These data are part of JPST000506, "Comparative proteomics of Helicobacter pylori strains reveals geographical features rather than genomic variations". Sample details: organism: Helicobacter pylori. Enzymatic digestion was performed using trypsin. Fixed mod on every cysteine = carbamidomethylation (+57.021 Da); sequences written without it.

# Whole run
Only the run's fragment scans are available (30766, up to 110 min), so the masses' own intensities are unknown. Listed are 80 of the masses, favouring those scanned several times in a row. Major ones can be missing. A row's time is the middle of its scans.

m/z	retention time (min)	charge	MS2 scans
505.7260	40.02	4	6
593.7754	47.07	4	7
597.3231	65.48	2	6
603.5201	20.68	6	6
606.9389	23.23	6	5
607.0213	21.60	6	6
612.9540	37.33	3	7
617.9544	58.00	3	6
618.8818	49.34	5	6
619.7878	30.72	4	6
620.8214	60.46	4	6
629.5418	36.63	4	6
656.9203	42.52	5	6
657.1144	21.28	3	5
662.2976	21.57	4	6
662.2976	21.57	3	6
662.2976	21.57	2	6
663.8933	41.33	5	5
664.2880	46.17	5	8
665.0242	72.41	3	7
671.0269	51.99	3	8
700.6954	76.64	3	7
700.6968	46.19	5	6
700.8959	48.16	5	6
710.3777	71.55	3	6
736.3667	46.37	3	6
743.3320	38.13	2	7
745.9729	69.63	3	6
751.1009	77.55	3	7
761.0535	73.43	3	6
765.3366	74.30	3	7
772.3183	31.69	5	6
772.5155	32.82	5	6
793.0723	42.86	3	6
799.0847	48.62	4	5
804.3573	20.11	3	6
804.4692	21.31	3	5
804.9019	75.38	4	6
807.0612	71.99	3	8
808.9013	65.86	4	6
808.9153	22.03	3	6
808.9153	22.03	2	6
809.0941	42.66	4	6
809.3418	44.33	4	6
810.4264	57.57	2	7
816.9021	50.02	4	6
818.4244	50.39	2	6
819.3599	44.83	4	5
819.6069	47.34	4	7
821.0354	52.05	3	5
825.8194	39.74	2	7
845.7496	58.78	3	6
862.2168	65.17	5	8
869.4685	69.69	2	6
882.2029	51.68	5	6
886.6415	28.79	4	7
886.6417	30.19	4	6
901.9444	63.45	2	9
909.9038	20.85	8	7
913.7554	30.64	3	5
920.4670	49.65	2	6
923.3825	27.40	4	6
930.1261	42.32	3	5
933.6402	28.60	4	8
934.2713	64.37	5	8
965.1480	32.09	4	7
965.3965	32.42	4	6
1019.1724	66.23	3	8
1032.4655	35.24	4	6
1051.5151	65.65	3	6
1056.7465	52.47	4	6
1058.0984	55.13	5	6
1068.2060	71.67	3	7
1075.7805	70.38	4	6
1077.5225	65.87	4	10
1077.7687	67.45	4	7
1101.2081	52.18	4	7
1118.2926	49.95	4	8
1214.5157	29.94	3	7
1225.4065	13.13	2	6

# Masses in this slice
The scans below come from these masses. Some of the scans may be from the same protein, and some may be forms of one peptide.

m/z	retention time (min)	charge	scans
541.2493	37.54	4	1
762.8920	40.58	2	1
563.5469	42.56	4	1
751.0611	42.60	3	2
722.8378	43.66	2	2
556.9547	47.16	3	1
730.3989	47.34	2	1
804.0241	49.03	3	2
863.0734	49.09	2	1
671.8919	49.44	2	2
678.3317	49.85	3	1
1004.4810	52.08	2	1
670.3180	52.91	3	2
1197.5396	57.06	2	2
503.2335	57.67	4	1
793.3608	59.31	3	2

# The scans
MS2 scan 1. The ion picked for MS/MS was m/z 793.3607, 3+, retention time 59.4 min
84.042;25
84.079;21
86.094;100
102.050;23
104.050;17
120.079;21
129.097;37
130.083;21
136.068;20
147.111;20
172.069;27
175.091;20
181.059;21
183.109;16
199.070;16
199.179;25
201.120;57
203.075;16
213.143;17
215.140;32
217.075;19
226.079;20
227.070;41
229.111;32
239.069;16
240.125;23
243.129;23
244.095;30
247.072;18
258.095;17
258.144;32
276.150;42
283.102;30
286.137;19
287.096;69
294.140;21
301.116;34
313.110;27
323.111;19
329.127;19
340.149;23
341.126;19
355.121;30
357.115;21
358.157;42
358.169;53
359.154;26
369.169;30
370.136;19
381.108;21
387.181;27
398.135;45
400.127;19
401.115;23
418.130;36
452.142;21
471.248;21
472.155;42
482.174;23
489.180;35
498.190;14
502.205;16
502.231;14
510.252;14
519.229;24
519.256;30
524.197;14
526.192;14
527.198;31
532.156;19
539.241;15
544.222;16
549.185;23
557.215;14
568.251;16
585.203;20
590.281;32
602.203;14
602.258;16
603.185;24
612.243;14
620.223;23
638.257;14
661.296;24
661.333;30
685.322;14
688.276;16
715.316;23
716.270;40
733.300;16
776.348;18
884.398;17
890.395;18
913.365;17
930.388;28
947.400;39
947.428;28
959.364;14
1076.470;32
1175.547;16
Fragment ions: 147.11 = y1+ | 590.28 = y5+ | 776.35 = y7+ | 890.40 = y8+ | 947.40 = y9+ | 1076.47 = y10+ | 1175.55 = y11+ | 247.07 = b2+ | 549.19 = b5+ | 620.22 = b6+ | 733.30 = b7+ | 258.14 = y2-H2O+ | 387.18 = y3-H2O+ | 502.21 = y4-NH3+ | 930.39 = y9-NH3+ | 400.13 = b4-H2O+ | 401.12 = b4-NH3+ | 532.16 = b5-NH3+ | 602.20 = b6-H2O+ | 603.19 = b6-NH3+ | 716.27 = b7-NH3+ | 301.12 = internal-EGN | 471.25 = internal-ILED | 86.09 = imm L/I | 104.05 = imm M
Possible identities: {"MDGNMAILEDIVEGNDAANEEK": 0.90}
From: Neuraminyllactose-binding hemagglutinin (F7218_05985, A0A7K1P149)

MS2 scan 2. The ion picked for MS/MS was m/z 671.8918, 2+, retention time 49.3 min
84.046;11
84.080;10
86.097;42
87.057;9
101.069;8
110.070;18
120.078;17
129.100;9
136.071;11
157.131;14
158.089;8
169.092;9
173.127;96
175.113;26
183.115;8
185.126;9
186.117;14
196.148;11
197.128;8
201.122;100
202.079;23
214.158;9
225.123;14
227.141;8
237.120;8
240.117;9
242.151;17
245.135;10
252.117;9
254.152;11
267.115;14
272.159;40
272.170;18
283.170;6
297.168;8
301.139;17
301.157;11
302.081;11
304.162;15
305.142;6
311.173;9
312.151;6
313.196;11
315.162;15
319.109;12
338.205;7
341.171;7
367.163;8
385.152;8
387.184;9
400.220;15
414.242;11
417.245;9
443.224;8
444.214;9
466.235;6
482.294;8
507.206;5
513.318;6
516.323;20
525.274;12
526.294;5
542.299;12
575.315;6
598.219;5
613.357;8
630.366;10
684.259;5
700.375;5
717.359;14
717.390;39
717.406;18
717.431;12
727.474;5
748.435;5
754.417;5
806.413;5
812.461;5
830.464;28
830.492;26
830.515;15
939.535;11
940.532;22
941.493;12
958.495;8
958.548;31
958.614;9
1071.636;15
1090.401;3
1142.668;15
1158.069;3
Fragment ions: 304.16 = y2+ | 417.25 = y3+ | 516.32 = y4+ | 630.37 = y5+ | 717.39 = y6+ | 830.46 = y7+ | 958.55 = y8+ | 1071.64 = y9+ | 1142.67 = y10+ | 201.12 = b2+ | 272.16 = b3+ | 400.22 = y3-NH3+ | 700.38 = y6-NH3+ | 812.46 = y7-H2O+ | 940.53 = y8-H2O+ | 941.49 = y8-NH3+ | 183.12 = b2-H2O+ | 254.15 = b3-H2O+ | 173.13 = a2+ | 242.15 = internal-LQ | 443.22 = internal-QLSN | 86.10 = imm L/I
Possible identities: {"SLALQLSNVLER": 0.99}
From: Neuraminyllactose-binding hemagglutinin (F7218_05985, A0A7K1P149)

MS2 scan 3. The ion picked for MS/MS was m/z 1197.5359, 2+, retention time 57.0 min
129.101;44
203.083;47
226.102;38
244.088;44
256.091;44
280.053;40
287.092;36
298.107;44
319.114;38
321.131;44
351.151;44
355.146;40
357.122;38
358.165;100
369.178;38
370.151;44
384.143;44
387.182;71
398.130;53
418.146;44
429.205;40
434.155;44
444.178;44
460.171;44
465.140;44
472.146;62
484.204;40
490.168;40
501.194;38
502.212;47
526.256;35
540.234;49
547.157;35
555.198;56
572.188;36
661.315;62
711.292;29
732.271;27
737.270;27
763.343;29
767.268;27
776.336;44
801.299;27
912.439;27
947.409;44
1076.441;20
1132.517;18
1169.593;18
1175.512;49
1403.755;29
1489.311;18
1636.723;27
Fragment ions: 661.32 = y6+ | 776.34 = y7+ | 947.41 = y9+ | 1076.44 = y10+ | 1175.51 = y11+ | 418.15 = b4+ | 129.10 = y1-H2O+ | 387.18 = y3-H2O+ | 502.21 = y4-NH3+ | 547.16 = b5-H2O+ | 732.27 = b7-NH3+
Possible identities: {"MDGNM[+15.9949]AILEDIVEGNDAANEEK": 0.70, "M[+15.9949]DGNMAILEDIVEGNDAANEEK": 0.20}
The fragments leave the site open.
From: Neuraminyllactose-binding hemagglutinin (F7218_05985, A0A7K1P149)

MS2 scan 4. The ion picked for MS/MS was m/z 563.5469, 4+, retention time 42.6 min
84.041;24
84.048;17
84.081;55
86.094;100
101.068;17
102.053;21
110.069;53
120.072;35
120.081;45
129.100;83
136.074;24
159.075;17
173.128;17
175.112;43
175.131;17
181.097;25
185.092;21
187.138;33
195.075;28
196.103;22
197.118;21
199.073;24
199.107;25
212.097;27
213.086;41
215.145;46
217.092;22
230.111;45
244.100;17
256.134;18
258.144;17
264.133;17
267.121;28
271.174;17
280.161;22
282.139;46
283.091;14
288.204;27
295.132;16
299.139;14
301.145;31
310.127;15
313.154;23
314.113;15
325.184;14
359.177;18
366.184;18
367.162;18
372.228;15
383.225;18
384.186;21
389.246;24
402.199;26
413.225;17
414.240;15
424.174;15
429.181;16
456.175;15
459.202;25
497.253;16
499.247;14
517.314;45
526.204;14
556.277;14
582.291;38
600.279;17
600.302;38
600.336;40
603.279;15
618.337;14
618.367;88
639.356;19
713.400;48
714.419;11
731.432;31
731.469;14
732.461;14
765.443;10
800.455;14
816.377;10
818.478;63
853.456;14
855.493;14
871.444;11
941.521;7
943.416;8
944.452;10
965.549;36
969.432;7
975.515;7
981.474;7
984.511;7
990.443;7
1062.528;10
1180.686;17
Fragment ions: 288.20 = y2+ | 389.25 = y3+ | 517.31 = y4+ | 618.37 = y5+ | 731.43 = y6+ | 818.48 = y7+ | 965.55 = y8+ | 301.15 = b3+ | 499.25 = b5+ | 600.30 = b6+ | 871.44 = b9+ | 271.17 = y2-NH3+ | 372.23 = y3-NH3+ | 600.34 = y5-H2O+ | 714.42 = y6-NH3+ | 800.46 = y7-H2O+ | 582.29 = b6-H2O+ | 853.46 = b9-H2O+ | 84.08 = imm K-NH3 | 86.09 = imm L/I | 120.08 = imm F
Possible identities: {"DGKPTTITGAETNFSLTQTLR": 0.99}
From: Outer membrane protein (F7218_02955, A0A7K1NZG1)

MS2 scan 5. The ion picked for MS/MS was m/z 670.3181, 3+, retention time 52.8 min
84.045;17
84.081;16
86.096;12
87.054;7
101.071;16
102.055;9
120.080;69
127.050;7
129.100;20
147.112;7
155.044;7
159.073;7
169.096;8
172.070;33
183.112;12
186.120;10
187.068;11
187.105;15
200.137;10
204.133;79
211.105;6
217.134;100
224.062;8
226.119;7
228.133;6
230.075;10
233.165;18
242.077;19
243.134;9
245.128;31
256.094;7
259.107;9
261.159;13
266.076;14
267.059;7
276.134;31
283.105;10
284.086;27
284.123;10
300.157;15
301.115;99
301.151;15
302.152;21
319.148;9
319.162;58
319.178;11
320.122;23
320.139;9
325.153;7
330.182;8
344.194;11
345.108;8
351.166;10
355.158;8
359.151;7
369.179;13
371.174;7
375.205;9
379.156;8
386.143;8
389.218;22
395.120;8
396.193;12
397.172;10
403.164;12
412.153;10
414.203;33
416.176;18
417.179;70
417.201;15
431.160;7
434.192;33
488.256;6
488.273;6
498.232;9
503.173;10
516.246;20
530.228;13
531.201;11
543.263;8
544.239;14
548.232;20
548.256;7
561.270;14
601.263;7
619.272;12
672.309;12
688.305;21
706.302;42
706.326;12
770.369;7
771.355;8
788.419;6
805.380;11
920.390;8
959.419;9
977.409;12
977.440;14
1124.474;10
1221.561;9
Fragment ions: 147.11 = y1+ | 204.13 = y2+ | 319.16 = y3+ | 434.19 = y4+ | 548.23 = y5+ | 619.27 = y6+ | 706.30 = y7+ | 805.38 = y8+ | 920.39 = y9+ | 977.41 = y10+ | 1124.47 = y11+ | 1221.56 = y12+ | 172.07 = b2+ | 301.12 = b3+ | 414.20 = b4+ | 561.27 = b5+ | 187.11 = y2-NH3+ | 301.15 = y3-H2O+ | 416.18 = y4-H2O+ | 530.23 = y5-H2O+ | 531.20 = y5-NH3+ | 601.26 = y6-H2O+ | 959.42 = y10-H2O+ | 155.04 = b2-NH3+ | 283.11 = b3-H2O+ | 284.09 = b3-NH3+ | 396.19 = b4-H2O+ | 397.17 = b4-NH3+ | 543.26 = b5-H2O+ | 544.24 = b5-NH3+ | 672.31 = b6-NH3+ | 770.37 = b7-H2O+ | 771.36 = b7-NH3+ | 87.05 = a1+ | 217.13 = internal-PF-CO | 228.13 = internal-QV | 233.17 = internal-LF-CO | 243.13 = internal-EL | 245.13 = internal-PF | 261.16 = internal-LF | 276.13 = internal-FQ | 300.16 = internal-GEL | 302.15 = internal-PFG | 320.12 = internal-FGD | 345.11 = internal-NDD | 375.21 = internal-FQV | 389.22 = internal-LFQ | 417.18 = internal-PFGD | 516.25 = internal-PFGDV | 84.05 = imm E-H2O | 84.08 = imm K-NH3 | 86.10 = imm L/I | 101.07 = imm Q | 102.06 = imm E | 120.08 = imm F
Possible identities: {"NGELFQVPFGDVSANDDGK": 0.99}
From: Outer membrane protein (F7218_02955, A0A7K1NZG1)

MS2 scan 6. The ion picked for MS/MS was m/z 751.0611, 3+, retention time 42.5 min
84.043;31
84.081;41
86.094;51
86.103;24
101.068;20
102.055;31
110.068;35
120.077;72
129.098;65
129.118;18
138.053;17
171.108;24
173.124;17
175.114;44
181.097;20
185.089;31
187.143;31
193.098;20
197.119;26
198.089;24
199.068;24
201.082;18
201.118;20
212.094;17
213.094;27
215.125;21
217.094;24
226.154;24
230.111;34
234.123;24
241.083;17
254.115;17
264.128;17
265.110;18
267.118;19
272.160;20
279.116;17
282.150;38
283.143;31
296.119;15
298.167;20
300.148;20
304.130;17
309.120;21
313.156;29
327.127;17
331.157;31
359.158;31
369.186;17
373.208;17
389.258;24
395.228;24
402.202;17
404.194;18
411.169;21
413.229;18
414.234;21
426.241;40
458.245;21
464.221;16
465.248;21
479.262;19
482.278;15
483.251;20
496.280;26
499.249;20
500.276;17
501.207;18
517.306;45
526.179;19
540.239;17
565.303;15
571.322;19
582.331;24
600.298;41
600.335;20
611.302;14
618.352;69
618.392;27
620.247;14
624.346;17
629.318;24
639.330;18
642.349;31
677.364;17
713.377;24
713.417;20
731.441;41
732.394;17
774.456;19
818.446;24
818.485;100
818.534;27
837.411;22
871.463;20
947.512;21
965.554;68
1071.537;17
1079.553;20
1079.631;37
Same neutral mass as scan 4, at another charge and at about the same time. The peaks in common include scan 4's b5+, b6+, b9+, y4+, y5+, y6+, y7+ and y8+.
Fragment ions: 389.26 = y3+ | 517.31 = y4+ | 618.35 = y5+ | 731.44 = y6+ | 818.49 = y7+ | 965.55 = y8+ | 499.25 = b5+ | 600.30 = b6+ | 713.38 = b7+ | 871.46 = b9+ | 1071.54 = b11+ | 500.28 = y4-NH3+ | 600.34 = y5-H2O+ | 713.42 = y6-H2O+ | 283.14 = b3-H2O+ | 272.16 = internal-ITG | 359.16 = internal-TGAE | 373.21 = internal-TITG | 84.04 = imm E-H2O | 84.08 = imm K-NH3 | 86.09 = imm L/I | 102.06 = imm E
Possible identities: {"DGKPTTITGAETNFSLTQTLR": 0.99}
From: Outer membrane protein (F7218_02955, A0A7K1NZG1)

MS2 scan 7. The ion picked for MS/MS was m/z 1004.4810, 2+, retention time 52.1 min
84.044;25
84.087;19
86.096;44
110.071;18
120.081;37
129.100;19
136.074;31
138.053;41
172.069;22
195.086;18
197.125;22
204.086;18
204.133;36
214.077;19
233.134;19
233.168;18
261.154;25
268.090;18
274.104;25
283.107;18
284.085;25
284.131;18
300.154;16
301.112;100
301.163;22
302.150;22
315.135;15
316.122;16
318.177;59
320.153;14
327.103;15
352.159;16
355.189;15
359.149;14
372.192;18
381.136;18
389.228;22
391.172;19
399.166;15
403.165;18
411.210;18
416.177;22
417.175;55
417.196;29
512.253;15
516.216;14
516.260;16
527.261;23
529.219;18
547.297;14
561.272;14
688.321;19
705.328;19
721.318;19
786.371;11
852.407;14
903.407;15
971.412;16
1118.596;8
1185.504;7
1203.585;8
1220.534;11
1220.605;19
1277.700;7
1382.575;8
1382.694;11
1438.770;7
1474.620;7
Fragment ions: 204.13 = y2+ | 318.18 = y3+ | 705.33 = y7+ | 1220.53 = y12+ | 172.07 = b2+ | 301.11 = b3+ | 561.27 = b5+ | 129.10 = y1-H2O+ | 416.18 = y4-NH3+ | 786.37 = y8-H2O+ | 283.11 = b3-H2O+ | 284.09 = b3-NH3+ | 300.15 = internal-GEL | 302.15 = internal-PFG | 417.18 = internal-PFGD | 84.04 = imm E-H2O | 86.10 = imm L/I | 120.08 = imm F
Possible identities: {"NGELFQVPFGDVSANDNGK": 0.90}
From: a variant or close relative of Outer membrane protein (F7218_02955, A0A7K1NZG1)

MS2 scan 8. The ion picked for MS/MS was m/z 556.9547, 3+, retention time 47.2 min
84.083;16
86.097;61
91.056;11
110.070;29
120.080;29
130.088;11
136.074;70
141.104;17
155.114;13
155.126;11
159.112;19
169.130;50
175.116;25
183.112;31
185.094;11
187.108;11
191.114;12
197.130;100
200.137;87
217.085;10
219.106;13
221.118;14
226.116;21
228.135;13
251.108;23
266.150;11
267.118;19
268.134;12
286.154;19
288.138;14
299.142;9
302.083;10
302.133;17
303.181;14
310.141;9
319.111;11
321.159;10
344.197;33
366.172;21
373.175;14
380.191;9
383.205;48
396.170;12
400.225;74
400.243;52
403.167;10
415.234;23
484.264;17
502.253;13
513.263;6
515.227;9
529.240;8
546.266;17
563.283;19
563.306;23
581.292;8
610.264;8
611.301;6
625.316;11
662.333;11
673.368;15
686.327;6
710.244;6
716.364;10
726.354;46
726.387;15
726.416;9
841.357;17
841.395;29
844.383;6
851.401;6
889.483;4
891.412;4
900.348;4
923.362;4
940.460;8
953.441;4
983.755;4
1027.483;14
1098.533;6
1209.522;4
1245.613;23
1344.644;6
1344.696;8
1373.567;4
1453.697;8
Fragment ions: 175.12 = y1+ | 303.18 = y2+ | 400.23 = y3+ | 563.28 = y4+ | 726.35 = y5+ | 841.40 = y6+ | 940.46 = y7+ | 1027.48 = y8+ | 1098.53 = y9+ | 1245.61 = y10+ | 1344.64 = y11+ | 228.14 = b2+ | 286.15 = y2-NH3+ | 383.21 = y3-NH3+ | 546.27 = y4-NH3+ | 200.14 = a2+ | 302.13 = internal-SVD | 344.20 = internal-PVF | 373.18 = internal-ASVD | 415.23 = internal-PVFA | 86.10 = imm L/I | 120.08 = imm F | 136.07 = imm Y
Possible identities: {"NIPVFASVDYYPQR": 0.99}
From: Hydantoinase/oxoprolinase family protein (HGK51_03390, A0ABD7CCN3)

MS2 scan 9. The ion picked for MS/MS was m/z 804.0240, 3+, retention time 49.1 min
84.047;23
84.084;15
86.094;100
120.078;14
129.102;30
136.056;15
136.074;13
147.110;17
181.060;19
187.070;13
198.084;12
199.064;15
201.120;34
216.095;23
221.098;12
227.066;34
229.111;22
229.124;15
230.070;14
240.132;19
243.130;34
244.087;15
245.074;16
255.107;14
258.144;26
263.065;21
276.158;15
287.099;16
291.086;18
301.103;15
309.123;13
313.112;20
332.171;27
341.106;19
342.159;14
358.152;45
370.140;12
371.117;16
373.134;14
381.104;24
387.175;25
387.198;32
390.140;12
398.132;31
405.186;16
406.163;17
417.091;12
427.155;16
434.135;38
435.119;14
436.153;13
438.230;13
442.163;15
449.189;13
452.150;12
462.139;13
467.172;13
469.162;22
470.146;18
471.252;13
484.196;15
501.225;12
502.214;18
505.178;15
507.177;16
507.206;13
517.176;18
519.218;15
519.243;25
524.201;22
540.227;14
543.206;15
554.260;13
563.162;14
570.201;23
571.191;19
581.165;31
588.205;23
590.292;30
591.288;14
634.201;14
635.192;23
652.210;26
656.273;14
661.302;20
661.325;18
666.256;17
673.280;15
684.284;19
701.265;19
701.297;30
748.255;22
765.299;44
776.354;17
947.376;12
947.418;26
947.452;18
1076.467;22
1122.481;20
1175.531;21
Compared with scan 1, the neutral mass is about 31.99 Da heavier. Recurring here: scan 1's y1+, y5+, y7+, y9+, y10+ and y11+. Shifted by that mass: that scan's b5+ to 581.17, b6+ to 652.21, b7+ to 765.30.
Fragment ions: 147.11 = y1+ | 276.16 = y2+ | 519.24 = y4+ | 590.29 = y5+ | 661.33 = y6+ | 776.35 = y7+ | 947.42 = y9+ | 1076.47 = y10+ | 1175.53 = y11+ | 263.07 = b2+ | 434.14 = b4+ | 581.17 = b5+ | 652.21 = b6+ | 765.30 = b7+ | 129.10 = y1-H2O+ | 258.14 = y2-H2O+ | 387.20 = y3-H2O+ | 501.23 = y4-H2O+ | 502.21 = y4-NH3+ | 370.14 = b4-CH4SO+ | 517.18 = b5-CH4SO+ | 563.16 = b5-H2O+ | 634.20 = b6-H2O+ | 635.19 = b6-NH3+ | 701.30 = b7-CH4SO+ | 748.26 = b7-NH3+ | 287.10 = internal-DGN | 471.25 = internal-ILED | 86.09 = imm L/I
Possible identities: {"M[+15.9949]DGNM[+15.9949]AILEDIVEGNDAANEEK": 0.99}
From: Neuraminyllactose-binding hemagglutinin (F7218_05985, A0A7K1P149)

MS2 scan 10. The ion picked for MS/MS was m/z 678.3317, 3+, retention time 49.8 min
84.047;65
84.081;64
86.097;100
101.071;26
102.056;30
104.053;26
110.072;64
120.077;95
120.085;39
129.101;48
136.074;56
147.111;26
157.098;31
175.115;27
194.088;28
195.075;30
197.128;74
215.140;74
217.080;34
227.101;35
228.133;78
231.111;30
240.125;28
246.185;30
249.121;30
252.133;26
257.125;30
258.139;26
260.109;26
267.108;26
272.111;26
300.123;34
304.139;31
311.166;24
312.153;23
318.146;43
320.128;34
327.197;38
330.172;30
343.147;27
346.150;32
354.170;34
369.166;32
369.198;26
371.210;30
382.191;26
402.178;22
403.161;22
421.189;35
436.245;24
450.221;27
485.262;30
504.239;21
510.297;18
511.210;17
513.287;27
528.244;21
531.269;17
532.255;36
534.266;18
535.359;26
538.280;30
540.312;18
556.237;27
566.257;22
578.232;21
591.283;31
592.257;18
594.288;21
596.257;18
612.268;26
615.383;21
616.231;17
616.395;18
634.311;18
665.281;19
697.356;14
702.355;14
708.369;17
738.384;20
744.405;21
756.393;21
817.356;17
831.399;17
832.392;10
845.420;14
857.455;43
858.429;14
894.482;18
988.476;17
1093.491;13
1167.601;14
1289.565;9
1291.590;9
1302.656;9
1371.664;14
Fragment ions: 147.11 = y1+ | 246.19 = y2+ | 197.13 = y3++ | 540.31 = y4+ | 756.39 = y6+ | 857.46 = y7+ | 988.48 = y8+ | 228.13 = b2+ | 327.20 = b3+ | 531.27 = b5+ | 129.10 = y1-H2O+ | 738.38 = y6-H2O+ | 84.08 = imm K-NH3 | 86.10 = imm L/I | 101.07 = imm Q | 104.05 = imm M
Possible identities: {"VQVM[+15.9949]GIDAGGTMTDTFFVK": 0.90, "VQVMGIDAGGTM[+15.9949]TDTFFVK": 0.10}
The fragments leave the site open.
From: Hydantoinase/oxoprolinase family protein (HGK51_03390, A0ABD7CCN3)

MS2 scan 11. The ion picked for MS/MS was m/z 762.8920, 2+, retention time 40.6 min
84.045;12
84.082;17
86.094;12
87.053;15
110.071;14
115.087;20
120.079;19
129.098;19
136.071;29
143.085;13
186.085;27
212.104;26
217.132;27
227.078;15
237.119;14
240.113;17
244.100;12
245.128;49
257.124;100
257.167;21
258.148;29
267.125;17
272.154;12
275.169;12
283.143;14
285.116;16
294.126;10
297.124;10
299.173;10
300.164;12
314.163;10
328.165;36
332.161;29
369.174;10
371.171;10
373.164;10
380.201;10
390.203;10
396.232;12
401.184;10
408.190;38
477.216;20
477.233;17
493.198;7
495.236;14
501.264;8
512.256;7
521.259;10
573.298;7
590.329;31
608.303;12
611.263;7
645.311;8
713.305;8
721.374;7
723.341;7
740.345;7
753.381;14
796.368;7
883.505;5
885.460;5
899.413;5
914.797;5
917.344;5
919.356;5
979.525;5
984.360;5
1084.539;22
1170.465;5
Fragment ions: 275.17 = y2+ | 390.20 = y3+ | 477.23 = y4+ | 753.38 = y6+ | 1084.54 = y9+ | 257.12 = b3+ | 328.17 = b4+ | 258.15 = y2-NH3+ | 573.30 = y5-NH3+ | 608.30 = b7-NH3+ | 115.09 = a2+ | 299.17 = internal-NAI | 332.16 = internal-SPF | 408.19 = internal-PFY | 723.34 = internal-PFYLSD | 84.05 = imm Q-NH3 | 84.08 = imm K-NH3 | 86.09 = imm L/I | 120.08 = imm F
Possible identities: {"AANAISPFYLSDQK": 0.99}
From: Outer membrane protein (F7218_02955, A0A7K1NZG1)

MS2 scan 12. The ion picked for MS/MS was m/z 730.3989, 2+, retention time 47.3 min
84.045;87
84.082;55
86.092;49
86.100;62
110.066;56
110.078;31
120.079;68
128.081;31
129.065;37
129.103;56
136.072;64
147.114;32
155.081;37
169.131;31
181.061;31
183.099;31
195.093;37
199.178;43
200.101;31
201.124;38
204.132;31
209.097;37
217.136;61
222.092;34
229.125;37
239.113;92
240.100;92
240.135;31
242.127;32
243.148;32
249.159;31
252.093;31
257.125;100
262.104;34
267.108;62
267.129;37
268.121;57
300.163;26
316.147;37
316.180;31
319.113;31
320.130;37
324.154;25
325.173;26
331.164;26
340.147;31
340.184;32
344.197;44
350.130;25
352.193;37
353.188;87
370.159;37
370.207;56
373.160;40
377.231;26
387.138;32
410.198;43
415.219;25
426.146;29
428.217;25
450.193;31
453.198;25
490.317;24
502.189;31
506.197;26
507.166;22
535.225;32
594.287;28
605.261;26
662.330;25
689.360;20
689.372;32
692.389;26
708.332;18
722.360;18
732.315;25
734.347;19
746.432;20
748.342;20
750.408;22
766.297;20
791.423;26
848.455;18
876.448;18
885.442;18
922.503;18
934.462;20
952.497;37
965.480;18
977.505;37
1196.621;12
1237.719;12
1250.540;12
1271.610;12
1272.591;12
Fragment ions: 147.11 = y1+ | 791.42 = y7+ | 848.46 = y8+ | 977.51 = y9+ | 257.13 = b2+ | 370.21 = b3+ | 129.10 = y1-H2O+ | 239.11 = b2-H2O+ | 240.10 = b2-NH3+ | 352.19 = b3-H2O+ | 353.19 = b3-NH3+ | 750.41 = b7-H2O+ | 1196.62 = b11-H2O+ | 84.05 = imm E-H2O | 84.08 = imm K-NH3
Possible identities: {"QQLIEGVSDLMVK": 0.99}
From: Probable tautomerase HP_0924 (HP_0924, O25581) (or a close relative)

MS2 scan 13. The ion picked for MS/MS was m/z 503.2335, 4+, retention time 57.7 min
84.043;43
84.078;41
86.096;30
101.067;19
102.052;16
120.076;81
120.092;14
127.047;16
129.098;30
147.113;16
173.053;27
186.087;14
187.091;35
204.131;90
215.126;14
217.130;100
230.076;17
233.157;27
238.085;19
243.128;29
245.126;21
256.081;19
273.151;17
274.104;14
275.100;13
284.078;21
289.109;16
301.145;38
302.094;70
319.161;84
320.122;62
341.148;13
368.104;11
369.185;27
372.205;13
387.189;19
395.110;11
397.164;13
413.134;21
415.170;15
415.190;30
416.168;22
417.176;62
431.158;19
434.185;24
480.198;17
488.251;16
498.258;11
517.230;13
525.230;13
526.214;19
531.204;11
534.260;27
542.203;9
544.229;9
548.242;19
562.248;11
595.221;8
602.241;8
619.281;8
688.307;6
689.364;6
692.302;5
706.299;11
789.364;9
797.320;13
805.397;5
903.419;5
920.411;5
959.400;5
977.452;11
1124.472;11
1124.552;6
Relative to scan 5, this peptide measures about 0.97 Da heavier. Recurring here: that scan's y1+, y2+, y3+, y4+, y5+, y7+, y9+ and y11+. Moved by the same mass: scan 5's b3+ to 302.09, b5+ to 562.25.
Fragment ions: 147.11 = y1+ | 204.13 = y2+ | 319.16 = y3+ | 434.19 = y4+ | 548.24 = y5+ | 706.30 = y7+ | 920.41 = y9+ | 1124.47 = y11+ | 173.05 = b2+ | 302.09 = b3+ | 415.19 = b4+ | 562.25 = b5+ | 789.36 = b7+ | 301.15 = y3-H2O+ | 416.17 = y4-H2O+ | 531.20 = y5-NH3+ | 602.24 = y6-NH3+ | 959.40 = y10-H2O+ | 480.20 = y10-H2O++ | 397.16 = b4-H2O+ | 544.23 = b5-H2O+ | 274.10 = a3+ | 320.12 = internal-FGD | 417.18 = internal-PFGD | 84.04 = imm E-H2O | 86.10 = imm L/I
Possible identities: {"N[+0.9840]GELFQVPFGDVSANDDGK": 0.98}
From: Outer membrane protein (F7218_02955, A0A7K1NZG1)

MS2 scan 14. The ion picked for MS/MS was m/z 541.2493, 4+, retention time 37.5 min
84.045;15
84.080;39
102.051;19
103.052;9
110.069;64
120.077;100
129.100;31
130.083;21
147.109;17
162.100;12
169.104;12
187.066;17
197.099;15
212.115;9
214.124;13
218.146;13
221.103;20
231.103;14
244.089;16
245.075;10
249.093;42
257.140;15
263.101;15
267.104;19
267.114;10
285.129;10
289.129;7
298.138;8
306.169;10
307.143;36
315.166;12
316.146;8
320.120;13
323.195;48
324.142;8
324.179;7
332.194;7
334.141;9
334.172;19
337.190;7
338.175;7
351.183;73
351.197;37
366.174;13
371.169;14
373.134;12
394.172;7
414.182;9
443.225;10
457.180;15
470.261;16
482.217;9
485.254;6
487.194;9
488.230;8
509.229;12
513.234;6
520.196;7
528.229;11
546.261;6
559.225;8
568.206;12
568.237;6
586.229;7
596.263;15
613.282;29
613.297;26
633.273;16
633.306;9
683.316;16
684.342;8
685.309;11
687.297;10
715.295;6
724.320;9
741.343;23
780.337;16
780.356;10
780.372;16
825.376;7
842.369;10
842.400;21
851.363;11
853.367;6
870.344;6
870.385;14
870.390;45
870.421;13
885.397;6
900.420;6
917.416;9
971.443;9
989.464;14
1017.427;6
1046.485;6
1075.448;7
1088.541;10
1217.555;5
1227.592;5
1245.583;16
Fragment ions: 218.15 = y2+ | 332.19 = y3+ | 633.27 = y6+ | 780.36 = y7+ | 917.42 = y8+ | 351.18 = b3+ | 613.28 = b5+ | 307.14 = b5++ | 741.34 = b7+ | 371.17 = b7++ | 870.39 = b8+ | 509.23 = b9++ | 1245.58 = b11+ | 851.36 = b15++ | 315.17 = y3-NH3+ | 443.23 = y4-H2O+ | 559.23 = y5-NH3+ | 596.26 = b5-NH3+ | 298.14 = b5-H2O++ | 724.32 = b7-NH3+ | 853.37 = b8-NH3+ | 842.37 = b15-H2O++ | 323.20 = a3+ | 334.14 = internal-FDA | 366.17 = internal-VEH | 373.13 = internal-DAGE | 457.18 = internal-GHFD | 84.05 = imm E-H2O | 84.08 = imm K-NH3 | 110.07 = imm H
Possible identities: {"RGHFDAGEFVEHFGDENAK": 0.99}
From: Ni/Fe hydrogenase (BIZ48_03020, A0A1Q9J9Y9)

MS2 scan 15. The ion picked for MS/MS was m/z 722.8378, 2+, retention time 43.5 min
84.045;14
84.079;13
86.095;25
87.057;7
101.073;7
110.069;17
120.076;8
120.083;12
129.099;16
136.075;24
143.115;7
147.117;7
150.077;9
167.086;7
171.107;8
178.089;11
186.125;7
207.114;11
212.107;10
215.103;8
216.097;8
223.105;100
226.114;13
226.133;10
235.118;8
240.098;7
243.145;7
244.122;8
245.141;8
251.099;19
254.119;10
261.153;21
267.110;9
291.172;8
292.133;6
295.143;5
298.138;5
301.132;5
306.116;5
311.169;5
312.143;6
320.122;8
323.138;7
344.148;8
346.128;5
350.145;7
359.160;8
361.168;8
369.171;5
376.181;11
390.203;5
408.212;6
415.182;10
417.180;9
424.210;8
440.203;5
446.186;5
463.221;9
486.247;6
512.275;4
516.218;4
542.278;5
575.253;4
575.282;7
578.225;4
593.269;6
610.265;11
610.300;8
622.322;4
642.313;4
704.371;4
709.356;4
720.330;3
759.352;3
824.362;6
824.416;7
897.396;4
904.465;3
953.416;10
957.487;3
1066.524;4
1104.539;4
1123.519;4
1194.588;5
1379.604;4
Fragment ions: 261.15 = y2+ | 376.18 = y3+ | 463.22 = y4+ | 709.36 = y6+ | 824.36 = y7+ | 953.42 = y8+ | 1066.52 = y9+ | 1123.52 = y10+ | 251.10 = b2+ | 243.15 = y2-H2O+ | 359.16 = y3-NH3+ | 446.19 = y4-NH3+ | 223.11 = a2+ | 415.18 = internal-GLED | 84.05 = imm E-H2O | 84.08 = imm K-NH3 | 86.10 = imm L/I | 120.08 = imm F | 136.08 = imm Y
Possible identities: {"SYAGLEDVFSDNK": 0.99}
From: a variant or close relative of Thioredoxin fold domain-containing protein (F7218_06865, A0A0L0PRJ9)

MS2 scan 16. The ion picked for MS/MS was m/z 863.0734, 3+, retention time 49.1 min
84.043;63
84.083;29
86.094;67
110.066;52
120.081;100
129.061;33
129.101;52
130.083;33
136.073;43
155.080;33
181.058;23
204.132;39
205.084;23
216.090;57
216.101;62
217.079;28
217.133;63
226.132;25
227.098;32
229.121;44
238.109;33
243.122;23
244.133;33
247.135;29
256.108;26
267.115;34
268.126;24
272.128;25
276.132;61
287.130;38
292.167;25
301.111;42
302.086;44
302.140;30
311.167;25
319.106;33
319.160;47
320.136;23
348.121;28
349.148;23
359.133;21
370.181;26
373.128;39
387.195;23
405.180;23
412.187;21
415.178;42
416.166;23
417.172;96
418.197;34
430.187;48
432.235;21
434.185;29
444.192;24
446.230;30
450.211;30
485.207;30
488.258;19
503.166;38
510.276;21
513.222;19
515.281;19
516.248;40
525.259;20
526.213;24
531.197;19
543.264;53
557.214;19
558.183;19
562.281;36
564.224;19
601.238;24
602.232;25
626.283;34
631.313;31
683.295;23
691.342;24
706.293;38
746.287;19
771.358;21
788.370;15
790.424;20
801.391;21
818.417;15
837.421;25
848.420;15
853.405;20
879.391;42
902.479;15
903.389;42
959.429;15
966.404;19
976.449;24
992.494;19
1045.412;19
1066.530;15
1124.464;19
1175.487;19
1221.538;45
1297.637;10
Compared with scan 13, this peptide measures about 577.29 Da heavier. Shared peaks include that scan's y2+, y3+, y4+, y7+ and y11+. Moved by the same mass: that scan's b3+ to 879.39 (b8+ here).
Fragment ions: 204.13 = y2+ | 319.16 = y3+ | 434.19 = y4+ | 706.29 = y7+ | 1124.46 = y11+ | 1221.54 = y12+ | 216.10 = b2+ | 287.13 = b3+ | 879.39 = b8+ | 129.10 = y1-H2O+ | 130.08 = y1-NH3+ | 302.14 = y3-NH3+ | 416.17 = y4-H2O+ | 531.20 = y5-NH3+ | 602.23 = y6-NH3+ | 976.45 = b18-NH3++ | 301.11 = internal-AND | 349.15 = internal-NAY | 415.18 = internal-N[+0.9840]GEL | 417.17 = internal-PFGD | 430.19 = internal-KN[+0.9840]GE | 84.04 = imm E-H2O | 86.09 = imm L/I | 120.08 = imm F | 136.07 = imm Y
Possible identities: {"TNAYKN[+0.9840]GELFQVPFGDVSANDDGK": 0.85}
From: Outer membrane protein (F7218_02955, A0A7K1NZG1)

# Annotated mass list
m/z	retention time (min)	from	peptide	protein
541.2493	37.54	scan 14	RGHFDAGEFVEHFGDENAK	Ni/Fe hydrogenase (A0A1Q9J9Y9)
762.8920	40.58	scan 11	AANAISPFYLSDQK	Outer membrane protein (A0A7K1NZG1)
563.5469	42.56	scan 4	DGKPTTITGAETNFSLTQTLR	Outer membrane protein (A0A7K1NZG1)
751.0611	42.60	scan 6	DGKPTTITGAETNFSLTQTLR	Outer membrane protein (A0A7K1NZG1)
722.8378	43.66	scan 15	SYAGLEDVFSDNK	a variant or close relative of Thioredoxin fold domain-containing protein (A0A0L0PRJ9)
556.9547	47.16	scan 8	NIPVFASVDYYPQR	Hydantoinase/oxoprolinase family protein (A0ABD7CCN3)
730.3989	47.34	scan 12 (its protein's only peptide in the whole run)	QQLIEGVSDLMVK	HP_0924 (or a close relative) (rests on one peptide)
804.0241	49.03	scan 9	M[+15.9949]DGNM[+15.9949]AILEDIVEGNDAANEEK	Neuraminyllactose-binding hemagglutinin (A0A7K1P149)
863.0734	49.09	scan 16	TNAYKN[+0.9840]GELFQVPFGDVSANDDGK	Outer membrane protein (A0A7K1NZG1)
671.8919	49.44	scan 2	SLALQLSNVLER	Neuraminyllactose-binding hemagglutinin (A0A7K1P149)
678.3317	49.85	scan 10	VQVM[+15.9949]GIDAGGTMTDTFFVK (site uncertain)	Hydantoinase/oxoprolinase family protein (A0ABD7CCN3)
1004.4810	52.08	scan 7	NGELFQVPFGDVSANDNGK	a variant or close relative of Outer membrane protein (A0A7K1NZG1)
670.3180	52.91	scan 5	NGELFQVPFGDVSANDDGK	Outer membrane protein (A0A7K1NZG1)
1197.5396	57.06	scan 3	MDGNM[+15.9949]AILEDIVEGNDAANEEK (site uncertain)	Neuraminyllactose-binding hemagglutinin (A0A7K1P149)
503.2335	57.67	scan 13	N[+0.9840]GELFQVPFGDVSANDDGK	Outer membrane protein (A0A7K1NZG1)
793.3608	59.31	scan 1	MDGNMAILEDIVEGNDAANEEK	Neuraminyllactose-binding hemagglutinin (A0A7K1P149)

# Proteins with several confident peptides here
- Scans 1, 2, 3 and 9: 2 peptides of Neuraminyllactose-binding hemagglutinin (F7218_05985, A0A7K1P149). These scans cover residues 84-95 and 123-144 of its 249 residues.
- Scans 4, 5, 6, 7, 11, 13 and 16: 5 peptides of Outer membrane protein (F7218_02955, A0A7K1NZG1) or of its close relatives.
- Scans 8 and 10: 2 peptides of Hydantoinase/oxoprolinase family protein (HGK51_03390, A0ABD7CCN3). These scans cover residues 6-24 and 204-217 of its 713 residues.